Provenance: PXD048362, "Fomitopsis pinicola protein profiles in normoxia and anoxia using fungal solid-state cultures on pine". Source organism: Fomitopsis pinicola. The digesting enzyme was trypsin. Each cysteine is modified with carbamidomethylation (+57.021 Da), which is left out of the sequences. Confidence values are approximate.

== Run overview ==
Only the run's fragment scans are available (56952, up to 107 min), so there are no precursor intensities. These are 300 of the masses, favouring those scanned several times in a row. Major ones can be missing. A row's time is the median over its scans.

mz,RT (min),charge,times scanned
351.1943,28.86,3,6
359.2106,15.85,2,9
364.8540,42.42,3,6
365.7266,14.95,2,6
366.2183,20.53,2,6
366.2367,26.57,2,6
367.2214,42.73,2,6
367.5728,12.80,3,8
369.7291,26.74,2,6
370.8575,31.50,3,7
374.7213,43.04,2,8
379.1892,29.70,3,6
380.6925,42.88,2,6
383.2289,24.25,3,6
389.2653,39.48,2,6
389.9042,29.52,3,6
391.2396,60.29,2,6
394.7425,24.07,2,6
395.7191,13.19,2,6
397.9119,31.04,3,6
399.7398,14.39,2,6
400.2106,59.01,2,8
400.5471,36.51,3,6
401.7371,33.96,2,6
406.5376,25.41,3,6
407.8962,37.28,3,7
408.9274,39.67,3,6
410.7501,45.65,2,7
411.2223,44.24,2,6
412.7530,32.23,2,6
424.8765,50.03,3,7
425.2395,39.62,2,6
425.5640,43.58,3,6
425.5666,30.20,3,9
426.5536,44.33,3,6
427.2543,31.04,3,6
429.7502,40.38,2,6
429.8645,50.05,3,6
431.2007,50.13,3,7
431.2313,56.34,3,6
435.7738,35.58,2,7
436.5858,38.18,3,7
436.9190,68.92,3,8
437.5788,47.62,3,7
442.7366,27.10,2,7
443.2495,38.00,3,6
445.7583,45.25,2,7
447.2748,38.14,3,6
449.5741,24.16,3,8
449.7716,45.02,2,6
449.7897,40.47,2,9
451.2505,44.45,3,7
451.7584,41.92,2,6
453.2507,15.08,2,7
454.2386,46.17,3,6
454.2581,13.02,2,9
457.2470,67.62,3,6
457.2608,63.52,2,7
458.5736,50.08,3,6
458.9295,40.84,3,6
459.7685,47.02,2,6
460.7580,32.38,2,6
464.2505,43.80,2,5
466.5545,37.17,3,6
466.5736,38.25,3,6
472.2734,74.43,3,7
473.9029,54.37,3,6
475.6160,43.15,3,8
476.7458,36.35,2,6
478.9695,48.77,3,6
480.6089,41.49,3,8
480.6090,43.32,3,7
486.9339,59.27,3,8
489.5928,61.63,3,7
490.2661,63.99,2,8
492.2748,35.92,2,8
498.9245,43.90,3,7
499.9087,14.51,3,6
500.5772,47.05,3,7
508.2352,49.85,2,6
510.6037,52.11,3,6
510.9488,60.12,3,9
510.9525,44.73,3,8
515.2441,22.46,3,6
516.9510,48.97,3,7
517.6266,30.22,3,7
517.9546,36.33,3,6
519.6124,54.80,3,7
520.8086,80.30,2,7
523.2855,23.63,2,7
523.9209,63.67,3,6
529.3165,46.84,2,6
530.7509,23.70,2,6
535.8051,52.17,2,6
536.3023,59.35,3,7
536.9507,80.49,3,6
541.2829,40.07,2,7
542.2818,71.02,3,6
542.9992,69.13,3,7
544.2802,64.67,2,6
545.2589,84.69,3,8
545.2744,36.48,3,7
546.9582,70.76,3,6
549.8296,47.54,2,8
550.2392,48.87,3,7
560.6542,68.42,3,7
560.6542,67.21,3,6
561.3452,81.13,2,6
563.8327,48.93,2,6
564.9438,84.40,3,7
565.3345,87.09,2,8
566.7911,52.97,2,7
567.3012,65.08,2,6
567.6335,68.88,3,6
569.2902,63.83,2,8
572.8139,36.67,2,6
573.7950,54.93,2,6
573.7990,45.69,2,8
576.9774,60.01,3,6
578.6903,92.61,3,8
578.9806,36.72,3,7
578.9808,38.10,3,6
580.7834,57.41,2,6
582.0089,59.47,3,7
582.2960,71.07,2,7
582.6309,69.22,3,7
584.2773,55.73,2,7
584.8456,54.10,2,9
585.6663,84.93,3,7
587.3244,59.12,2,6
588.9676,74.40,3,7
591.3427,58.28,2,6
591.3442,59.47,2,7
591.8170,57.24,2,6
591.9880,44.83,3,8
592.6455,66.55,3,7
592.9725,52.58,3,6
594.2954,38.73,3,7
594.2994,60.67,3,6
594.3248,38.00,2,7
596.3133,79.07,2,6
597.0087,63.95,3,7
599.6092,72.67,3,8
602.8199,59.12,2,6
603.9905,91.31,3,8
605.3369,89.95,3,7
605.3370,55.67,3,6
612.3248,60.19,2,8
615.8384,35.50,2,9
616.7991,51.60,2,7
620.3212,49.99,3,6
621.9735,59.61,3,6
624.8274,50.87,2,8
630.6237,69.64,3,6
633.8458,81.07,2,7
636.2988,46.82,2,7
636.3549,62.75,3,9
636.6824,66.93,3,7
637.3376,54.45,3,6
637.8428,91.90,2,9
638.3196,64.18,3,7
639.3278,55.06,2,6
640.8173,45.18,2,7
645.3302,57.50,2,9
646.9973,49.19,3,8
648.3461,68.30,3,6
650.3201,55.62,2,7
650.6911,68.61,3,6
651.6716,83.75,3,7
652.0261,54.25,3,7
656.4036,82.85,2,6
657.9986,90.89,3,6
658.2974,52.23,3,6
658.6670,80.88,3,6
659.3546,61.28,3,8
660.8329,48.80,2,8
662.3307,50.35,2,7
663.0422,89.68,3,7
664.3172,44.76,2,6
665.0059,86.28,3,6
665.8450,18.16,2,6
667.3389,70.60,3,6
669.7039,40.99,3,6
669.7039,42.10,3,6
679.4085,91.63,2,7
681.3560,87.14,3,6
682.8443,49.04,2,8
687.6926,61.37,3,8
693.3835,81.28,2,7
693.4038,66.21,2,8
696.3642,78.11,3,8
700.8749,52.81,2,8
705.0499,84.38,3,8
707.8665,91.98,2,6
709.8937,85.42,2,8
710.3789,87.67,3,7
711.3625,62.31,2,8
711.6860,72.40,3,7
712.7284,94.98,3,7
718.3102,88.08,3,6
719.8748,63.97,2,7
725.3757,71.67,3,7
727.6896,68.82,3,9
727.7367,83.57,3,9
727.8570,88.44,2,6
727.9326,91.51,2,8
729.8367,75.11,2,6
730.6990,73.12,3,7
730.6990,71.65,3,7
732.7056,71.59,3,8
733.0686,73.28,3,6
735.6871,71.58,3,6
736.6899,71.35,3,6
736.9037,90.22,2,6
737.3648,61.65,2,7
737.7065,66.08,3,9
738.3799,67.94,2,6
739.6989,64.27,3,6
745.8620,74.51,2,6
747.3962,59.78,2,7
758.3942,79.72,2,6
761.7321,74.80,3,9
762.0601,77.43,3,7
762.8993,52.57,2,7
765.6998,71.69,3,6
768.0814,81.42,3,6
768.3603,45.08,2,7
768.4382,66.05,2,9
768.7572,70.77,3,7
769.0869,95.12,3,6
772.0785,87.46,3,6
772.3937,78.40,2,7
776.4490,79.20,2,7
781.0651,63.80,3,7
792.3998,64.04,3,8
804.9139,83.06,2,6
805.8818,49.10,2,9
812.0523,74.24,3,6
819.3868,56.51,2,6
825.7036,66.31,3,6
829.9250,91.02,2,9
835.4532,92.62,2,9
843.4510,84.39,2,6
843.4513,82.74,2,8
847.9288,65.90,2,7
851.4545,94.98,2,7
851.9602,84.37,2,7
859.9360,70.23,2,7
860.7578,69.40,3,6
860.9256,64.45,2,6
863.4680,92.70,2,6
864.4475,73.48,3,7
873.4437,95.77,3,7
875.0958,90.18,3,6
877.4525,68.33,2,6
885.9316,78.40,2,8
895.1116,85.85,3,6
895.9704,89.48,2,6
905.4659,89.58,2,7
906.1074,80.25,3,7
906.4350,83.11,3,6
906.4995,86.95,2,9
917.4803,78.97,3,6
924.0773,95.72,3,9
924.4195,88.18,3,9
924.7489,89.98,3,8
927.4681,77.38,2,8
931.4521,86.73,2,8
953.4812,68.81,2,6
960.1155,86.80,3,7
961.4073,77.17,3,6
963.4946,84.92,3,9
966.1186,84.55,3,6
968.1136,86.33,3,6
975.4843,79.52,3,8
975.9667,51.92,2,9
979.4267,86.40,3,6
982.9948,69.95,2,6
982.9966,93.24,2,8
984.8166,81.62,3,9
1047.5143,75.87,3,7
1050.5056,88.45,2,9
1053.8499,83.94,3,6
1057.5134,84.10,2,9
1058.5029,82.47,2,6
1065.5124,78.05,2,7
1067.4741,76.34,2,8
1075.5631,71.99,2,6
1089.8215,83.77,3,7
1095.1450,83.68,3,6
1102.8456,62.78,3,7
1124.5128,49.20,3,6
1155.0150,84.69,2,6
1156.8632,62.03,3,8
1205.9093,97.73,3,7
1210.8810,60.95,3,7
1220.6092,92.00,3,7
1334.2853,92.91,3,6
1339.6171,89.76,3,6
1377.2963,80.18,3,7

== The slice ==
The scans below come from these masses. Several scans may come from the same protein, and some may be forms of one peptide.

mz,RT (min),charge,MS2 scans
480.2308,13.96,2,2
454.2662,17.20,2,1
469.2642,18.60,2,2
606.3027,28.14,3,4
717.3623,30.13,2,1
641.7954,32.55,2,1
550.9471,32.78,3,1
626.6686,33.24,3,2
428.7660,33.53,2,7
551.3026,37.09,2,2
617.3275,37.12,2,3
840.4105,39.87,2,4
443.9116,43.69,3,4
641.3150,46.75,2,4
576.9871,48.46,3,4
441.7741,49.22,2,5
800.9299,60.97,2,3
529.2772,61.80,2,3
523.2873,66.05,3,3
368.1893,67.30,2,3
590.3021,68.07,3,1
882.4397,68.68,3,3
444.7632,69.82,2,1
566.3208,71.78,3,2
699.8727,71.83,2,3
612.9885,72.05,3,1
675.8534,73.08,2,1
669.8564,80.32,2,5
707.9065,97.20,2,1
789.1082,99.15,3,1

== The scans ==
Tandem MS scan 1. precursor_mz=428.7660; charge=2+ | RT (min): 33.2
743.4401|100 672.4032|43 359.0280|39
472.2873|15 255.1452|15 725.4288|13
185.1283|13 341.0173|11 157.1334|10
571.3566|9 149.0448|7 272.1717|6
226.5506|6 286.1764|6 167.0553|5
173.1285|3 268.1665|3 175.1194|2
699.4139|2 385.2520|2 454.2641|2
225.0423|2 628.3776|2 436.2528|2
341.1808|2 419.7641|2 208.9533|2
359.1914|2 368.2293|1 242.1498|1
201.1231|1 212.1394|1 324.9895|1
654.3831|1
Sequence: AITVPISR
Confidence: medium, 70%
Not ruled out: IATVPISR [very low, 5%]
The order of two neighbouring residues is in doubt.
From: Small ribosomal subunit protein mS35 mitochondrial conserved domain-containing protein (FOMPIDRAFT_139502, S8EFY9, Fomitopsis schrenkii), if the peptide is right
Peak annotations, taking the likeliest candidate:
* 157.1334 = a2
* 175.1194 = y1
* 185.1283 = b2
* 268.1665 = b3-H2O
* 286.1764 = b3
* 419.7641 = prec-H2O^2+
* 472.2873 = y4
* 571.3566 = y5
* 672.4032 = y6

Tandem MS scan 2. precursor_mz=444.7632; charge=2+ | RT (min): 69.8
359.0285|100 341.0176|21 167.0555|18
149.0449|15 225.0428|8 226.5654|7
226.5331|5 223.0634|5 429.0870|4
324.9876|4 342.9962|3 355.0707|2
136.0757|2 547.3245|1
Sequence: IDLPVFGK
Confidence: low, 60%
From: RRM domain-containing protein (DAEQUDRAFT_807449, A0A165U2B9, Daedalea quercina), if the peptide is right
Peak annotations:
* 547.3245 = y5

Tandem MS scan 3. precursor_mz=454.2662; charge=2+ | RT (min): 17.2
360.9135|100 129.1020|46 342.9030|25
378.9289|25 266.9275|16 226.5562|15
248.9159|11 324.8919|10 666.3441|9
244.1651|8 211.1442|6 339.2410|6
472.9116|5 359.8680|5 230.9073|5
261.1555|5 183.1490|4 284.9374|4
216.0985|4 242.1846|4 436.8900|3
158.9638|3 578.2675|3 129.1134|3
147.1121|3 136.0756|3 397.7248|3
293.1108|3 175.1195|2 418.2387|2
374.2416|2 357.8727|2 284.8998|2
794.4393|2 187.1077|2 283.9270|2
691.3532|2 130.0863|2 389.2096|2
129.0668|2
Sequence: IKYEINK
Confidence: low, 60%
Not ruled out: LKYEINK [very low, 10%]
The sequence fits with Ile and with Leu.
From: cytochrome-b5 reductase (FOMPIDRAFT_161535, S8E7L5, Fomitopsis schrenkii), if the peptide is right
Peak annotations, taking the likeliest candidate:
* 129.1020 = y1-H2O
* 130.0863 = y1-NH3
* 136.0756 = Imm-Y
* 147.1121 = y1
* 242.1846 = b2
* 261.1555 = y2
* 374.2416 = y3
* 389.2096 = y6-NH3^2+
* 397.7248 = y6^2+
* 666.3441 = y5
* 794.4393 = y6

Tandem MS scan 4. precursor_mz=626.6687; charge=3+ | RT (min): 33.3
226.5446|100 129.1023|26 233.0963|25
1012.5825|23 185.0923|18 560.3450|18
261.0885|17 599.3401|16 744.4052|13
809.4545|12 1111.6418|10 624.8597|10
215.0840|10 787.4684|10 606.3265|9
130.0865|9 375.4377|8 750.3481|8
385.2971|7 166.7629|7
Sequence: EMIQQHVGPANLADKVK
Confidence: fairly high, 90%
From: cytochrome-b5 reductase (FOMPIDRAFT_161535, S8E7L5, Fomitopsis schrenkii)
Peak annotations:
* 129.1023 = y1-H2O
* 130.0865 = y1-NH3
* 233.0963 = a2
* 261.0885 = b2
* 560.3450 = y5
* 624.8597 = y12^2+
* 744.4052 = y14-NH3^2+
* 787.4684 = y7
* 809.4545 = y15^2+
* 1012.5825 = y10
* 1111.6418 = y11

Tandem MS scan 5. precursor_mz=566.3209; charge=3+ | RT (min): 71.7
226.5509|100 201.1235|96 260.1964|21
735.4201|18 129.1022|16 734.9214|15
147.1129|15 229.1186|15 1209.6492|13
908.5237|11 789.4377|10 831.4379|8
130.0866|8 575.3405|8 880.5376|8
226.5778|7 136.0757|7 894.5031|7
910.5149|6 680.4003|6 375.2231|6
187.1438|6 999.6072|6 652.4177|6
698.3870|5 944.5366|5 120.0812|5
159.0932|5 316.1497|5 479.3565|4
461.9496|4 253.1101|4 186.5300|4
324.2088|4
Sequence: DIALREPLVDTVDLK
Confidence: high, 99%
From: type I protein arginine methyltransferase (FOMPIDRAFT_1027698, S8EPR0, Fomitopsis schrenkii)
Peak annotations:
* 129.1022 = y1-H2O
* 130.0866 = y1-NH3
* 147.1129 = y1
* 201.1235 = a2
* 229.1186 = b2
* 260.1964 = y2
* 316.1497 = VDT internal
* 375.2231 = y3
* 575.3405 = y5
* 698.3870 = b6
* 734.9214 = y13^2+
* 735.4201 = y13^2+ isotope
* 789.4377 = y7
* 908.5237 = b8

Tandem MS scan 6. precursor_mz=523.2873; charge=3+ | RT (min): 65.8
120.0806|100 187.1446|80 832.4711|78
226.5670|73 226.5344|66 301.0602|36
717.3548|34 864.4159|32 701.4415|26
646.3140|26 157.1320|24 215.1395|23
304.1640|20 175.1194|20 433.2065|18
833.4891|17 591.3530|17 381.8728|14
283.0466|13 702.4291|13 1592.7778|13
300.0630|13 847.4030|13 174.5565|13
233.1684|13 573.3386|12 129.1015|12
Sequence: TKFTLIFANVEER
Confidence: high, 99%
From: cytochrome-b5 reductase (FOMPIDRAFT_161535, S8E7L5, Fomitopsis schrenkii)
Peak annotations:
* 120.0806 = Imm-F
* 175.1194 = y1
* 304.1640 = y2
* 433.2065 = y3
* 573.3386 = b5-H2O
* 591.3530 = b5
* 646.3140 = y5
* 717.3548 = y6
* 833.4891 = b7-H2O
* 847.4030 = y7-NH3
* 864.4159 = y7

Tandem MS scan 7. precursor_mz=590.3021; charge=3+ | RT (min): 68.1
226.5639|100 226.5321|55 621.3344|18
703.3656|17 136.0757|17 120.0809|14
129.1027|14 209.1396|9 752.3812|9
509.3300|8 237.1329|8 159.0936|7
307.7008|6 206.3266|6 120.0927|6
Sequence: HVVGIDMSNIIDQAEK
Confidence: fairly high, 90%
From: type I protein arginine methyltransferase (FOMPIDRAFT_1027698, S8EPR0, Fomitopsis schrenkii)
Peak annotations:
* 129.1027 = y1-H2O
* 209.1396 = a2
* 237.1329 = b2
* 621.3344 = b6
* 703.3656 = y6
* 752.3812 = b7

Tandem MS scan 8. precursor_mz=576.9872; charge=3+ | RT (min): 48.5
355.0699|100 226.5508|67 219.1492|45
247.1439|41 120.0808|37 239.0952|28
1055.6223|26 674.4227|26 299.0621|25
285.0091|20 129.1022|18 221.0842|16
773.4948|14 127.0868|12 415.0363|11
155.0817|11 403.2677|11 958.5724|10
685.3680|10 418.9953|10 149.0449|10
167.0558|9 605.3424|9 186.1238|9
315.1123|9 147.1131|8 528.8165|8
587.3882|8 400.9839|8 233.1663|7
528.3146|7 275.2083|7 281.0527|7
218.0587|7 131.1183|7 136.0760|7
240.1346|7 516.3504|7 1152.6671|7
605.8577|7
Sequence: VFICGPPGQVSAIAGKK
Confidence: high, 99%
From: cytochrome-b5 reductase (FOMPIDRAFT_161535, S8E7L5, Fomitopsis schrenkii)
Peak annotations:
* 120.0808 = Imm-F
* 129.1022 = y1-H2O
* 147.1131 = y1
* 219.1492 = a2
* 247.1439 = b2
* 275.2083 = y2
* 315.1123 = CGP internal
* 403.2677 = y4
* 516.3504 = y5
* 528.3146 = y11^2+
* 528.8165 = y11^2+ isotope
* 587.3882 = y6
* 674.4227 = y7
* 685.3680 = y14^2+
* 773.4948 = y8
* 958.5724 = y10
* 1055.6223 = y11
* 1152.6671 = y12

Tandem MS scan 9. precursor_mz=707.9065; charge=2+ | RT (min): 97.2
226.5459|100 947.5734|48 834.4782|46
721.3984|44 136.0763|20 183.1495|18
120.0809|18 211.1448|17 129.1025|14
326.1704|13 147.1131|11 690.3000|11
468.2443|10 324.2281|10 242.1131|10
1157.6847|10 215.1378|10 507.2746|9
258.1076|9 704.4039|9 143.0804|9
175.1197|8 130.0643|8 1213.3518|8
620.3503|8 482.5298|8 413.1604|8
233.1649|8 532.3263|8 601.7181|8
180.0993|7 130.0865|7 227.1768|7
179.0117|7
Sequence: AADPILLTLFANR
Confidence: high, 99%
From: Hydantoinase B/oxoprolinase domain-containing protein (FOMPIDRAFT_1057657, S8G3D3, Fomitopsis schrenkii)
Peak annotations:
* 120.0809 = Imm-F
* 143.0804 = b2
* 175.1197 = y1
* 183.1495 = PI-CO internal
* 211.1448 = PI internal
* 215.1378 = LT internal
* 227.1768 = IL internal
* 258.1076 = b3
* 324.2281 = PIL internal
* 326.1704 = DPI internal
* 468.2443 = b5
* 507.2746 = y4
* 620.3503 = y5
* 721.3984 = y6
* 834.4782 = y7
* 947.5734 = y8
* 1157.6847 = y10

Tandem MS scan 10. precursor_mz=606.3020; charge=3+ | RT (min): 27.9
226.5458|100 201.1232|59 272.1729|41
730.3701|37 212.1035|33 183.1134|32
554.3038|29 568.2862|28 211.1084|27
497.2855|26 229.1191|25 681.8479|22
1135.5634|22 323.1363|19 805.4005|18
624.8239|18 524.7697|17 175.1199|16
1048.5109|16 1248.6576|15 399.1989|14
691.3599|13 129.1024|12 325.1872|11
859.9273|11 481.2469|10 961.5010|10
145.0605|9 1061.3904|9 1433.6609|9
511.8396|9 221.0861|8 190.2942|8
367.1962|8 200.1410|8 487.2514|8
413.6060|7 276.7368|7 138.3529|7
Sequence: EVEPNLSSGVNHGPGAPR
Confidence: high, 99%
From: Thiolase-like protein (FOMPIDRAFT_1124121, S8E890, Fomitopsis schrenkii)
Peak annotations:
* 145.0605 = SG internal
* 175.1199 = y1
* 201.1232 = a2
* 211.1084 = b2-H2O
* 212.1035 = PN internal
* 229.1191 = b2
* 272.1729 = y2
* 325.1872 = PNL internal
* 481.2469 = y10^2+
* 487.2514 = y15^3+
* 497.2855 = y5
* 524.7697 = y11^2+
* 554.3038 = y6
* 568.2862 = y12^2+
* 624.8239 = y13^2+
* 681.8479 = y14^2+
* 691.3599 = y7
* 730.3701 = y15^2+
* 805.4005 = y8
* 961.5010 = y10
* 1135.5634 = y12
* 1248.6576 = y13

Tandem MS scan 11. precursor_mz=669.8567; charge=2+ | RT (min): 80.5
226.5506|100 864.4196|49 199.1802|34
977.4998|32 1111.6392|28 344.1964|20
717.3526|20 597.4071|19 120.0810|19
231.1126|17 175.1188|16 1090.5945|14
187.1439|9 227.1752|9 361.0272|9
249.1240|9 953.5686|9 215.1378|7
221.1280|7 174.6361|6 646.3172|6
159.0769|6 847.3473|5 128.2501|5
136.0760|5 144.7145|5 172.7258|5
Compared with scan 6, this peptide measures about 229.14 Da lighter. Shared peaks include scan 6's y1, y5, y6 and y7.
Sequence: FTLIFANVEER
Confidence: high, 99%
From: cytochrome-b5 reductase (FOMPIDRAFT_161535, S8E7L5, Fomitopsis schrenkii)
Peak annotations:
* 120.0810 = Imm-F
* 175.1188 = y1
* 187.1439 = TL-CO internal
* 199.1802 = LI-CO internal
* 215.1378 = TL internal
* 221.1280 = a2
* 227.1752 = LI internal
* 231.1126 = b2-H2O
* 249.1240 = b2
* 344.1964 = b3-H2O
* 646.3172 = y5
* 717.3526 = y6
* 864.4196 = y7
* 977.4998 = y8
* 1090.5945 = y9

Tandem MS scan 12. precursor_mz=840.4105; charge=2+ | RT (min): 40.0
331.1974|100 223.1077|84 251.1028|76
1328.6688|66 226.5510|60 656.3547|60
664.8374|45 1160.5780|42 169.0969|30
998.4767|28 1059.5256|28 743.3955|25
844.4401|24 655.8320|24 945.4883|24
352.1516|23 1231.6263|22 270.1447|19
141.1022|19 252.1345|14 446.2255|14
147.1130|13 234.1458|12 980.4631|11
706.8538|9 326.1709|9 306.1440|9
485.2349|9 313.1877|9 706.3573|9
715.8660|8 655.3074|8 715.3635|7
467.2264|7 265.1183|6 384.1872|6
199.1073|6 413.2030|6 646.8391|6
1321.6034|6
Sequence: SYTPATNTTSPLDPSK
Confidence: high, 99%
From: cytochrome-b5 reductase (FOMPIDRAFT_161535, S8E7L5, Fomitopsis schrenkii)
Peak annotations:
* 141.1022 = PA-CO internal
* 147.1130 = y1
* 169.0969 = PA internal
* 199.1073 = TP internal
* 223.1077 = a2
* 234.1458 = y2
* 251.1028 = b2
* 252.1345 = TPA-H2O internal
* 265.1183 = YT internal
* 270.1447 = TPA internal
* 313.1877 = y3-H2O
* 326.1709 = PLD internal
* 331.1974 = y3
* 352.1516 = b3
* 384.1872 = PATN internal
* 413.2030 = SPLD internal
* 446.2255 = y4
* 485.2349 = PATNT internal
* 655.8320 = y13-H2O^2+
* 656.3547 = y6
* 664.8374 = y13^2+
* 706.3573 = y14-H2O^2+
* 706.8538 = y14-NH3^2+
* 715.3635 = y14^2+
* 715.8660 = y14^2+ isotope
* 743.3955 = y7
* 844.4401 = y8
* 945.4883 = y9
* 1059.5256 = y10
* 1160.5780 = y11
* 1231.6263 = y12
* 1328.6688 = y13

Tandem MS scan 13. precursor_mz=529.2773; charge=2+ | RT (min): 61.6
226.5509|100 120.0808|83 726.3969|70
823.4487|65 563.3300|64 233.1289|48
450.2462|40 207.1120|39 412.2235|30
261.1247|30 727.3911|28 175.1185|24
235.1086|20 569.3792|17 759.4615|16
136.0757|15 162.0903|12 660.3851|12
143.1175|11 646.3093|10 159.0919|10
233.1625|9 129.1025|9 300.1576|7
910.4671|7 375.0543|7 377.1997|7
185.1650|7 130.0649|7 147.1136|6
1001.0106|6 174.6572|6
Sequence: FSPYIFQR
Confidence: high, 99%
From: Thiolase-like protein (FOMPIDRAFT_1124121, S8E890, Fomitopsis schrenkii)
Peak annotations:
* 120.0808 = Imm-F
* 136.0757 = Imm-Y
* 175.1185 = y1
* 207.1120 = a2
* 233.1289 = PY-CO internal
* 235.1086 = b2
* 261.1247 = PY internal
* 412.2235 = y6^2+
* 450.2462 = y3
* 563.3300 = y4
* 726.3969 = y5
* 823.4487 = y6
* 910.4671 = y7

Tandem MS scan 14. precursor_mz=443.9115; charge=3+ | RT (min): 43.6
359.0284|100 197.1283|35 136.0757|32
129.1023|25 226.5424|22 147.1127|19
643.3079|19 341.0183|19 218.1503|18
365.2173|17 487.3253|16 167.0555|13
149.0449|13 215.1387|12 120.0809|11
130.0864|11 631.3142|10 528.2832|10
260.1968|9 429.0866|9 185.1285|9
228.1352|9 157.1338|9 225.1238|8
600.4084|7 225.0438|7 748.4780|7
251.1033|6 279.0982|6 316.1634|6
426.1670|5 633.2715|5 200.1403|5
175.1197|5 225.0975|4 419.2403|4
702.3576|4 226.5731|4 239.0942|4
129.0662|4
Sequence: DGM[Oxidation]KQGPLGGILK
Confidence: fairly high, 90%
From: cytochrome-b5 reductase (FOMPIDRAFT_161535, S8E7L5, Fomitopsis schrenkii)
Peak annotations:
* 129.1023 = y1-H2O
* 130.0864 = y1-NH3
* 147.1127 = y1
* 260.1968 = y2
* 487.3253 = y5
* 600.4084 = y6
* 633.2715 = b6

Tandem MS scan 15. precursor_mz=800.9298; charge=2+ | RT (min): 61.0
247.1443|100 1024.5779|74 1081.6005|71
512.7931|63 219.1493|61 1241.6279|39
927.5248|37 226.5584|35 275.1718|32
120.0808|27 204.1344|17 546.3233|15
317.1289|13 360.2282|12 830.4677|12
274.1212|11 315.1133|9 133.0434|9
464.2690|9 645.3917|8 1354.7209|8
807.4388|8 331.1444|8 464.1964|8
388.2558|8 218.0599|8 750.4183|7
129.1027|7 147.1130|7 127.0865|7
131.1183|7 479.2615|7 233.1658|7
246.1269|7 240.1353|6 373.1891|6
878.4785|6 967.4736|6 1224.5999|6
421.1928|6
Compared with scan 8, this peptide measures about 128.09 Da lighter. The peaks in common include scan 8's b2 and y1. Shifted by that mass: that scan's y4 to 275.1718 (y3 here), y5 to 388.2558 (y4 here), y7 to 546.3233 (y6 here), y8 to 645.3917 (y7 here), y10 to 830.4677 (y9 here).
Sequence: VFICGPPGQVSAIAGK
Confidence: high, 99%
From: cytochrome-b5 reductase (FOMPIDRAFT_161535, S8E7L5, Fomitopsis schrenkii)
Peak annotations:
* 120.0808 = Imm-F
* 129.1027 = y1-H2O
* 133.0434 = Imm-C(cam)
* 147.1130 = y1
* 204.1344 = y2
* 218.0599 = CG internal
* 219.1493 = a2
* 246.1269 = IC-CO internal
* 247.1443 = b2
* 274.1212 = IC internal
* 275.1718 = y3
* 315.1133 = CGP internal
* 331.1444 = ICG internal
* 360.2282 = b3
* 388.2558 = y4
* 421.1928 = FIC internal
* 464.2690 = y10^2+
* 479.2615 = PPGQV internal
* 512.7931 = y11^2+
* 546.3233 = y6
* 645.3917 = y7
* 830.4677 = y9
* 927.5248 = y10
* 1024.5779 = y11
* 1081.6005 = y12
* 1224.5999 = y13-NH3
* 1241.6279 = y13
* 1354.7209 = y14

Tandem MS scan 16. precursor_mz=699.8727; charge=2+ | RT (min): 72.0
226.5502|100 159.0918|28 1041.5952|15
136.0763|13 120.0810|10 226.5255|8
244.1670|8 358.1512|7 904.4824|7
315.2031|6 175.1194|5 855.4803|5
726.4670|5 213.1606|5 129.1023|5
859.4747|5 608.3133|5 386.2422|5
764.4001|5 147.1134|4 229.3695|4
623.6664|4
Sequence: NGWSVEQVLAAPK
Confidence: high, 99%
From: Thiolase-like protein (FOMPIDRAFT_1124121, S8E890, Fomitopsis schrenkii)
Peak annotations:
* 129.1023 = y1-H2O
* 147.1134 = y1
* 159.0918 = Imm-W
* 244.1670 = y2
* 315.2031 = y3
* 358.1512 = b3
* 386.2422 = y4
* 855.4803 = y8
* 1041.5952 = y10

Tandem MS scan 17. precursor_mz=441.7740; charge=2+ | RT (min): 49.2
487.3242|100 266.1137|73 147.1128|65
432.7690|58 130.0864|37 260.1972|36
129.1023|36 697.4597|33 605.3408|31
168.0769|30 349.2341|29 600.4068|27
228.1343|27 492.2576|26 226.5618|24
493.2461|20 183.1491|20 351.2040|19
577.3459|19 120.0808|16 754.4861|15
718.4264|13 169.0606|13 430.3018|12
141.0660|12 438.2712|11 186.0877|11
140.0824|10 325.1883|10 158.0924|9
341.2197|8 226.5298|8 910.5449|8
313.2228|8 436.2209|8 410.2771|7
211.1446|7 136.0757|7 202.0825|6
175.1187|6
Against scan 14, the neutral mass is about 447.18 Da lighter. Recurring here: that scan's y1, y2, y5 and y6. Shifted by that mass: that scan's b6 to 186.0877 (b2 here).
Sequence: QGPLGGILK
Confidence: high, 99%
From: cytochrome-b5 reductase (FOMPIDRAFT_161535, S8E7L5, Fomitopsis schrenkii)
Peak annotations:
* 129.1023 = y1-H2O
* 130.0864 = y1-NH3
* 147.1128 = y1
* 158.0924 = a2
* 168.0769 = b2-H2O
* 169.0606 = b2-NH3
* 183.1491 = PL-CO internal
* 186.0877 = b2
* 211.1446 = PL internal
* 228.1343 = LGG internal
* 260.1972 = y2
* 266.1137 = b3-NH3
* 325.1883 = GPLG internal
* 341.2197 = LGGI internal
* 349.2341 = y7^2+
* 430.3018 = y4
* 432.7690 = prec-H2O^2+
* 436.2209 = b5-NH3
* 438.2712 = PLGGI internal
* 487.3242 = y5
* 492.2576 = b6-H2O
* 493.2461 = b6-NH3
* 600.4068 = y6
* 605.3408 = b7-H2O
* 697.4597 = y7
* 718.4264 = b8-H2O
* 754.4861 = y8

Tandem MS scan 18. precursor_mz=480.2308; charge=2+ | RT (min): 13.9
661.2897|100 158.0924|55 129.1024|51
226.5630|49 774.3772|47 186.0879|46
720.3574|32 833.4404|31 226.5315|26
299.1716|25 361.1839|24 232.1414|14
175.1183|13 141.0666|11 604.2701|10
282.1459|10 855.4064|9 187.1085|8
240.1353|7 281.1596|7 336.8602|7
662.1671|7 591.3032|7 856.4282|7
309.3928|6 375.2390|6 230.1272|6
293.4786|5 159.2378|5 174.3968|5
Sequence: ANAVADGADR
Confidence: low, 50%
From: Cytochrome P450 (FOMPIDRAFT_1045154, S8FVD0, Fomitopsis schrenkii), if the peptide is right
Peak annotations:
* 158.0924 = a2
* 175.1183 = y1
* 186.0879 = b2
* 361.1839 = y3
* 604.2701 = y6
* 774.3772 = y8

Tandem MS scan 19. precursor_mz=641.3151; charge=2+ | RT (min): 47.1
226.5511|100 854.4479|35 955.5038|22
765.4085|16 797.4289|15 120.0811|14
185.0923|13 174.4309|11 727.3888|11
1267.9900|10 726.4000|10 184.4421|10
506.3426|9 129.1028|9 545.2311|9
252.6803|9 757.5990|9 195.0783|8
Sequence: NPDTGAGFYIAR
Confidence: fairly high, 90%
From: beta-galactosidase (FOMPIDRAFT_101906, S8DTS6, Fomitopsis schrenkii)
Peak annotations:
* 120.0811 = Imm-F
* 195.0783 = b2-NH3
* 726.4000 = y6
* 797.4289 = y7
* 854.4479 = y8
* 955.5038 = y9

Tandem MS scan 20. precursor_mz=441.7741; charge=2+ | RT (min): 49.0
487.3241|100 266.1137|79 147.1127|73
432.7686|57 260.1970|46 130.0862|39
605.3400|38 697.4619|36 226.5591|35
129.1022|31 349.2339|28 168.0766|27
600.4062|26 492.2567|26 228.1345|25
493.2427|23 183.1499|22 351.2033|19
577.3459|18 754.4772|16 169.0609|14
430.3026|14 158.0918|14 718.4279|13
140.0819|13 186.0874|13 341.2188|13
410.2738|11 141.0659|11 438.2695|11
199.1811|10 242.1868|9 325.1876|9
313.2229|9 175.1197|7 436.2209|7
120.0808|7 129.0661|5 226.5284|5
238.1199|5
Same precursor as scan 17 and at about the same time. Recurring here: that scan's y1, y2, y4, y5, y6, y7, y7^2+ and y8.
Sequence: QGPLGGILK
Confidence: high, 99%
From: cytochrome-b5 reductase (FOMPIDRAFT_161535, S8E7L5, Fomitopsis schrenkii)
Peak annotations:
* 129.1022 = y1-H2O
* 130.0862 = y1-NH3
* 147.1127 = y1
* 158.0918 = a2
* 168.0766 = b2-H2O
* 169.0609 = b2-NH3
* 186.0874 = b2
* 228.1345 = LGG internal
* 242.1868 = y2-H2O
* 260.1970 = y2
* 266.1137 = b3-NH3
* 325.1876 = GPLG internal
* 341.2188 = LGGI internal
* 349.2339 = y7^2+
* 430.3026 = y4
* 432.7686 = prec-H2O^2+
* 436.2209 = b5-NH3
* 438.2695 = PLGGI internal
* 487.3241 = y5
* 492.2567 = b6-H2O
* 493.2427 = b6-NH3
* 600.4062 = y6
* 605.3400 = b7-H2O
* 697.4619 = y7
* 718.4279 = b8-H2O
* 754.4772 = y8

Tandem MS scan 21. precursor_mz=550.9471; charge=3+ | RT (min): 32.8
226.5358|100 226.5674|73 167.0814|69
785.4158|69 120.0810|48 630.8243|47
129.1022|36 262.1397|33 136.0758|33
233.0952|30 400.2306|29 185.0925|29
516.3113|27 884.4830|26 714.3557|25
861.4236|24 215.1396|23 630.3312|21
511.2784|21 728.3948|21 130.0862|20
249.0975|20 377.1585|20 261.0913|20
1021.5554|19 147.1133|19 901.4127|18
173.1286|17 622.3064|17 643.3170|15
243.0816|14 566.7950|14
Compared with scan 4, this peptide measures about 227.16 Da lighter. The peaks in common include scan 4's b2. Moved by the same mass, divided by the ion's charge: scan 4's y10 to 785.4158 (y8 here), y11 to 884.4830 (y9 here), y12^2+ to 511.2784 (y10^2+ here).
Sequence: EMIQQHVGPANLADK
Confidence: high, 99%
From: cytochrome-b5 reductase (FOMPIDRAFT_161535, S8E7L5, Fomitopsis schrenkii)
Peak annotations:
* 129.1022 = y1-H2O
* 130.0862 = y1-NH3
* 147.1133 = y1
* 233.0952 = a2
* 243.0816 = b2-H2O
* 261.0913 = b2
* 262.1397 = y2
* 511.2784 = y10^2+
* 566.7950 = y11-NH3^2+
* 630.3312 = y12-H2O^2+
* 630.8243 = y12-NH3^2+
* 728.3948 = y7
* 785.4158 = y8
* 884.4830 = y9
* 1021.5554 = y10

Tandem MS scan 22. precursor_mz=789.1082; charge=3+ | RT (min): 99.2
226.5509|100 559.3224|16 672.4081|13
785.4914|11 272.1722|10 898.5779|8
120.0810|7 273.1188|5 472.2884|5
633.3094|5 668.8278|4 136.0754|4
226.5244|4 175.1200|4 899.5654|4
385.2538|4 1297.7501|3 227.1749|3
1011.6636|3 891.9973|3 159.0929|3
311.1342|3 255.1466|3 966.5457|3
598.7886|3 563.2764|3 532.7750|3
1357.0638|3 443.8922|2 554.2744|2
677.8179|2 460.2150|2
Sequence: NGTPNGLETALGASALLLLSSLPR
Confidence: fairly high, 90%
From: Uncharacterized protein (FOMPIDRAFT_1022608, S8FNY3, Fomitopsis schrenkii)
Peak annotations:
* 175.1200 = y1
* 255.1466 = y2-NH3
* 272.1722 = y2
* 273.1188 = b3
* 385.2538 = y3
* 472.2884 = y4
* 559.3224 = y5
* 672.4081 = y6
* 785.4914 = y7
* 898.5779 = y8
* 1011.6636 = y9

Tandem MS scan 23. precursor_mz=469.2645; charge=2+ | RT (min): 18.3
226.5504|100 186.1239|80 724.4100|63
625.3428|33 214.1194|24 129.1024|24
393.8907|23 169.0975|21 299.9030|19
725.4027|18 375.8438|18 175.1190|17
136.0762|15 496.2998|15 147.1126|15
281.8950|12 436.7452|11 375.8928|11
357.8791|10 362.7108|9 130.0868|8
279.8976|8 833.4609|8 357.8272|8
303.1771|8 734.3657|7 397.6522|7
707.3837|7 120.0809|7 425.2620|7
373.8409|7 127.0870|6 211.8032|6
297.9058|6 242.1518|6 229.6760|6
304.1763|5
Sequence: NVVEAHLR
Confidence: fairly high, 90%
From: RRM domain-containing protein (DAEQUDRAFT_807449, A0A165U2B9, Daedalea quercina)
Peak annotations:
* 175.1190 = y1
* 186.1239 = a2
* 214.1194 = b2
* 362.7108 = y6^2+
* 425.2620 = y3
* 496.2998 = y4
* 625.3428 = y5
* 707.3837 = y6-NH3
* 724.4100 = y6

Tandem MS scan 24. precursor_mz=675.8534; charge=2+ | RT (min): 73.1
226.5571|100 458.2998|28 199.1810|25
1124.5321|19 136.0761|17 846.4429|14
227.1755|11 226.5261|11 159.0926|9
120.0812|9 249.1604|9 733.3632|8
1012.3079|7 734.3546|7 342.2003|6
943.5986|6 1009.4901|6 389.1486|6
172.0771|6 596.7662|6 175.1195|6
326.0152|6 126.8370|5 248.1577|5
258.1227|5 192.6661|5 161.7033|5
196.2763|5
Sequence: ILDYICDPLTK
Confidence: high, 99%
From: AP complex subunit beta (DAEQUDRAFT_731803, A0A165M031, Daedalea quercina)
Peak annotations:
* 136.0761 = Imm-Y
* 199.1810 = a2
* 227.1755 = b2
* 248.1577 = y2
* 342.2003 = b3
* 389.1486 = ICD internal
* 458.2998 = y4
* 733.3632 = y6
* 846.4429 = y7
* 1009.4901 = y8
* 1124.5321 = y9

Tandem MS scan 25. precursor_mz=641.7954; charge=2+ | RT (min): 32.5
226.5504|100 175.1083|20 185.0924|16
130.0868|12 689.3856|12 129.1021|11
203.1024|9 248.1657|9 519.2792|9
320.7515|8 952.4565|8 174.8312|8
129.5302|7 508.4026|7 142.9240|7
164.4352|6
Sequence: TTEDM[Oxidation]GLEAATK
Confidence: fairly high, 90%
From: Thiolase-like protein (FOMPIDRAFT_1124121, S8E890, Fomitopsis schrenkii)
Peak annotations:
* 129.1021 = y1-H2O
* 130.0868 = y1-NH3
* 175.1083 = a2
* 185.0924 = b2-H2O
* 203.1024 = b2
* 519.2792 = y5
* 689.3856 = y7

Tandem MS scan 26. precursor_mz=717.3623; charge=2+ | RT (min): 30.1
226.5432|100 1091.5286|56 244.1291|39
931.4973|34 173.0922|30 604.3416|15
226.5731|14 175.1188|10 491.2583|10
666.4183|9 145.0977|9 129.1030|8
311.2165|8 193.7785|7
Sequence: TAAVCGGNVLTSQR
Confidence: high, 99%
From: Hydantoinase B/oxoprolinase domain-containing protein (FOMPIDRAFT_1057657, S8G3D3, Fomitopsis schrenkii)
Peak annotations:
* 145.0977 = a2
* 173.0922 = b2
* 175.1188 = y1
* 244.1291 = b3
* 491.2583 = y4
* 604.3416 = y5
* 931.4973 = y9
* 1091.5286 = y10

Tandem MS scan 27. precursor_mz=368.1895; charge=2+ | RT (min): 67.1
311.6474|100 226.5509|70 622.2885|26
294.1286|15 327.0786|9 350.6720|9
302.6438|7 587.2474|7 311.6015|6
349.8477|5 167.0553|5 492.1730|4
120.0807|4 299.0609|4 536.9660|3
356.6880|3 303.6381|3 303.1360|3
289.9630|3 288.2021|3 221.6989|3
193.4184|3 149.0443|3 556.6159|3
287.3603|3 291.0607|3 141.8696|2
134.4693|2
Sequence: unassigned

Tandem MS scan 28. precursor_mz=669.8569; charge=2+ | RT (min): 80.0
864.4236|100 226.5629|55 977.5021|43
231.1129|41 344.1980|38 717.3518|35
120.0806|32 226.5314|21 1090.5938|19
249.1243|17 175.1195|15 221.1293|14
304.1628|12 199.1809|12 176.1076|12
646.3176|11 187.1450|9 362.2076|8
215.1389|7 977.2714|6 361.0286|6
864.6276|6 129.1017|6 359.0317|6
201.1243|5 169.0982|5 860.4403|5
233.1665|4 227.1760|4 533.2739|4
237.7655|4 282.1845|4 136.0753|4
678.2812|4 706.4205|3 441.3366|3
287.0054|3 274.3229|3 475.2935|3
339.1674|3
The same precursor as scan 11. Shared peaks include scan 11's b2, y1, y5, y6, y7, y8 and y9.
Sequence: FTLIFANVEER
Confidence: high, 99%
From: cytochrome-b5 reductase (FOMPIDRAFT_161535, S8E7L5, Fomitopsis schrenkii)
Peak annotations:
* 120.0806 = Imm-F
* 175.1195 = y1
* 187.1450 = TL-CO internal
* 199.1809 = LI-CO internal
* 215.1389 = TL internal
* 221.1293 = a2
* 227.1760 = LI internal
* 231.1129 = b2-H2O
* 249.1243 = b2
* 304.1628 = y2
* 344.1980 = b3-H2O
* 362.2076 = b3
* 475.2935 = b4
* 646.3176 = y5
* 717.3518 = y6
* 864.4236 = y7
* 977.5021 = y8
* 1090.5938 = y9

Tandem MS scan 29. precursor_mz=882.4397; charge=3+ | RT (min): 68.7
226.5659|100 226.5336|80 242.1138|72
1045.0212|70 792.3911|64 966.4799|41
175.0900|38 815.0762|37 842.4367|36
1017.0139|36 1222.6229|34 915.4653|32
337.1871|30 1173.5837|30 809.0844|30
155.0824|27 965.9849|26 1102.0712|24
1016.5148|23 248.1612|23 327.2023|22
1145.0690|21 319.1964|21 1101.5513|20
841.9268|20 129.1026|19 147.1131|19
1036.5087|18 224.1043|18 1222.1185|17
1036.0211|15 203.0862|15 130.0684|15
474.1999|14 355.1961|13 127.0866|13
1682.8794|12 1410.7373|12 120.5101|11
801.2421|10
Sequence: MAPGSLGTTFPDRPSPIQPFNDATK
Confidence: high, 99%
From: Thiolase-like protein (FOMPIDRAFT_1124121, S8E890, Fomitopsis schrenkii)
Peak annotations:
* 127.0866 = PG-CO internal
* 129.1026 = y1-H2O
* 147.1131 = y1
* 155.0824 = PG internal
* 175.0900 = a2
* 203.0862 = b2
* 224.1043 = PGS-H2O internal
* 242.1138 = PGS internal
* 248.1612 = y2
* 319.1964 = y3
* 355.1961 = PGSL internal
* 474.1999 = PFND internal
* 792.3911 = y7
* 815.0762 = y23^3+
* 841.9268 = y15^2+
* 915.4653 = y16^2+
* 965.9849 = y17^2+
* 966.4799 = y17^2+ isotope
* 1016.5148 = y18^2+
* 1017.0139 = y18^2+ isotope
* 1036.0211 = y19-H2O^2+
* 1036.5087 = y19-NH3^2+
* 1045.0212 = y19^2+
* 1101.5513 = y20^2+
* 1145.0690 = y21^2+
* 1173.5837 = y22^2+
* 1222.1185 = y23^2+
* 1222.6229 = y23^2+ isotope
* 1682.8794 = y15

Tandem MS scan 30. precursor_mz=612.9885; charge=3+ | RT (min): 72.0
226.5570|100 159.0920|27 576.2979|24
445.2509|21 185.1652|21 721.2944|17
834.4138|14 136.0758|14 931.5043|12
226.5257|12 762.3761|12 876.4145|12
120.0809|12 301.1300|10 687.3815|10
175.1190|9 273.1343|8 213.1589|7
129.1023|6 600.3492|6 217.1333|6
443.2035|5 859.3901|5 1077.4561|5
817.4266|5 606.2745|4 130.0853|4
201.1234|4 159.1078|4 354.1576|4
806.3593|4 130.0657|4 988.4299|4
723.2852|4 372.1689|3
Sequence: KEDLTFTAPFSLNPTR
Confidence: fairly high, 90%
From: type I protein arginine methyltransferase (FOMPIDRAFT_1027698, S8EPR0, Fomitopsis schrenkii)
Peak annotations:
* 120.0809 = Imm-F
* 175.1190 = y1
* 600.3492 = y5
* 687.3815 = y6
* 817.4266 = y7-NH3
* 931.5043 = y8
Probable second peptide in the scan: HYAAYDLENWMGNVR/3 at m/z 613.61, with b2 301.1300, b3 372.1689, b4 443.2035, y4 445.2509, b6 721.2944, y6 762.3761, y7 876.4145

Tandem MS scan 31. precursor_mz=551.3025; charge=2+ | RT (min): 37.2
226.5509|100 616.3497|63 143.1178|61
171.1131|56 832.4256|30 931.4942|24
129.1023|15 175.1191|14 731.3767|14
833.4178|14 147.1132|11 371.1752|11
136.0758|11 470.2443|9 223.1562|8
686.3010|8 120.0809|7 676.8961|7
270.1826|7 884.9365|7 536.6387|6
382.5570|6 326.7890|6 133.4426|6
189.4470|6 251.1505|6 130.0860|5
Sequence: AVVTDPCLVK
Confidence: high, 99%
From: type I protein arginine methyltransferase (FOMPIDRAFT_1027698, S8EPR0, Fomitopsis schrenkii)
Peak annotations:
* 129.1023 = y1-H2O
* 130.0860 = y1-NH3
* 143.1178 = a2
* 147.1132 = y1
* 171.1131 = b2
* 270.1826 = b3
* 371.1752 = PCL internal
* 470.2443 = PCLV internal
* 616.3497 = y5
* 731.3767 = y6
* 832.4256 = y7
* 931.4942 = y8

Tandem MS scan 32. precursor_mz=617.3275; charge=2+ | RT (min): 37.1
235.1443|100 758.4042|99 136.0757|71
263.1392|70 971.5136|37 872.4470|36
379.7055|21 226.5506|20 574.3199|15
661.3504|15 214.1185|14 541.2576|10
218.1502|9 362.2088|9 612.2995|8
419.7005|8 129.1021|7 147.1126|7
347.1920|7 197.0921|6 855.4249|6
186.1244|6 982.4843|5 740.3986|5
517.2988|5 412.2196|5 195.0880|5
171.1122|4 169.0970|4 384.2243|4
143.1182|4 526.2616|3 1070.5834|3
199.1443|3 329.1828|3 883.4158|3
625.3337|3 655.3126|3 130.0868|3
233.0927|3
Sequence: YVVNPSGGLEAK
Confidence: high, 99%
From: Thiolase-like protein (FOMPIDRAFT_1124121, S8E890, Fomitopsis schrenkii)
Peak annotations:
* 129.1021 = y1-H2O
* 130.0868 = y1-NH3
* 136.0757 = Imm-Y
* 143.1182 = GL-CO internal
* 147.1126 = y1
* 171.1122 = GL internal
* 186.1244 = VN-CO internal
* 199.1443 = VV internal
* 214.1185 = VN internal
* 218.1502 = y2
* 235.1443 = a2
* 263.1392 = b2
* 329.1828 = y3-H2O
* 347.1920 = y3
* 362.2088 = b3
* 379.7055 = y8^2+
* 412.2196 = PSGGL internal
* 517.2988 = y5
* 541.2576 = PSGGLE internal
* 574.3199 = y6
* 661.3504 = y7
* 740.3986 = y8-H2O
* 758.4042 = y8
* 855.4249 = y9-NH3
* 872.4470 = y9
* 971.5136 = y10
* 1070.5834 = y11

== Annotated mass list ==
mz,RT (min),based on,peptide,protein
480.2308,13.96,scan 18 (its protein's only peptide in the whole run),ANAVADGADR (uncertain),"Cytochrome P450 (S8FVD0), if the peptide is right (rests on one peptide)"
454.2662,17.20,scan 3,IKYEINK (uncertain),"cytochrome-b5 reductase (S8E7L5), if the peptide is right"
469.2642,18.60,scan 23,NVVEAHLR,RRM domain-containing protein (A0A165U2B9)
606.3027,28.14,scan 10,EVEPNLSSGVNHGPGAPR,Thiolase-like protein (S8E890)
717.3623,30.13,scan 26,TAAVCGGNVLTSQR,Hydantoinase B/oxoprolinase domain-containing protein (S8G3D3)
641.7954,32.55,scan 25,TTEDM[Oxidation]GLEAATK,Thiolase-like protein (S8E890)
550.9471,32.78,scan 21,EMIQQHVGPANLADK,cytochrome-b5 reductase (S8E7L5)
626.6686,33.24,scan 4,EMIQQHVGPANLADKVK,cytochrome-b5 reductase (S8E7L5)
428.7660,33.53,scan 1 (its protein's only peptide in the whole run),AITVPISR (uncertain),"Small ribosomal subunit protein mS35 mitochondrial conserved domain-containing protein (S8EFY9), if the peptide is right (rests on one peptide)"
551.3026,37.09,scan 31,AVVTDPCLVK,type I protein arginine methyltransferase (S8EPR0)
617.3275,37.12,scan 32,YVVNPSGGLEAK,Thiolase-like protein (S8E890)
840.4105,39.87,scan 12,SYTPATNTTSPLDPSK,cytochrome-b5 reductase (S8E7L5)
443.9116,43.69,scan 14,DGM[Oxidation]KQGPLGGILK,cytochrome-b5 reductase (S8E7L5)
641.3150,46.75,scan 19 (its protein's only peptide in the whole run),NPDTGAGFYIAR,beta-galactosidase (S8DTS6) (rests on one peptide)
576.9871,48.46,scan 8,VFICGPPGQVSAIAGKK,cytochrome-b5 reductase (S8E7L5)
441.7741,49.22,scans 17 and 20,QGPLGGILK,cytochrome-b5 reductase (S8E7L5)
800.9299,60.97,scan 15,VFICGPPGQVSAIAGK,cytochrome-b5 reductase (S8E7L5)
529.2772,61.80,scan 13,FSPYIFQR,Thiolase-like protein (S8E890)
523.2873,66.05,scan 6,TKFTLIFANVEER,cytochrome-b5 reductase (S8E7L5)
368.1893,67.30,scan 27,unknown,-
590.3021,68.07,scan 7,HVVGIDMSNIIDQAEK,type I protein arginine methyltransferase (S8EPR0)
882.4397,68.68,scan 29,MAPGSLGTTFPDRPSPIQPFNDATK,Thiolase-like protein (S8E890)
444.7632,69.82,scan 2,IDLPVFGK (uncertain),"RRM domain-containing protein (A0A165U2B9), if the peptide is right"
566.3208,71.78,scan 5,DIALREPLVDTVDLK,type I protein arginine methyltransferase (S8EPR0)
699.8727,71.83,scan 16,NGWSVEQVLAAPK,Thiolase-like protein (S8E890)
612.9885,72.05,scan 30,KEDLTFTAPFSLNPTR,type I protein arginine methyltransferase (S8EPR0)
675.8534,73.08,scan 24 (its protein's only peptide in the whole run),ILDYICDPLTK,AP complex subunit beta (A0A165M031) (rests on one peptide)
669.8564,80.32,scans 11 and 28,FTLIFANVEER,cytochrome-b5 reductase (S8E7L5)
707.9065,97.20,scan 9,AADPILLTLFANR,Hydantoinase B/oxoprolinase domain-containing protein (S8G3D3)
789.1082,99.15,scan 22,NGTPNGLETALGASALLLLSSLPR,Uncharacterized protein (S8FNY3)

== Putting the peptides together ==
- Scans 4, 6, 8, 11, 12, 14, 15, 17, 20, 21 and 28: 9 peptides of cytochrome-b5 reductase (FOMPIDRAFT_161535, S8E7L5, Fomitopsis schrenkii). These scans cover residues 74-89, 233-245 and 287-333 of its 345 residues. Scan 3 may belong here too.
- Scans 5, 7, 30 and 31: 4 peptides of type I protein arginine methyltransferase (FOMPIDRAFT_1027698, S8EPR0, Fomitopsis schrenkii). These scans cover residues 84-99, 200-224 and 233-248 of its 339 residues.
- Scans 9 and 26: 2 peptides of Hydantoinase B/oxoprolinase domain-containing protein (FOMPIDRAFT_1057657, S8G3D3, Fomitopsis schrenkii). These scans cover residues 13-25 and 350-363 of its 594 residues.
- Scans 10, 13, 16, 25, 29 and 32: 6 peptides of Thiolase-like protein (FOMPIDRAFT_1124121, S8E890, Fomitopsis schrenkii). These scans cover residues 26-37, 115-157, 198-210, 342-353 and 452-459 of its 462 residues.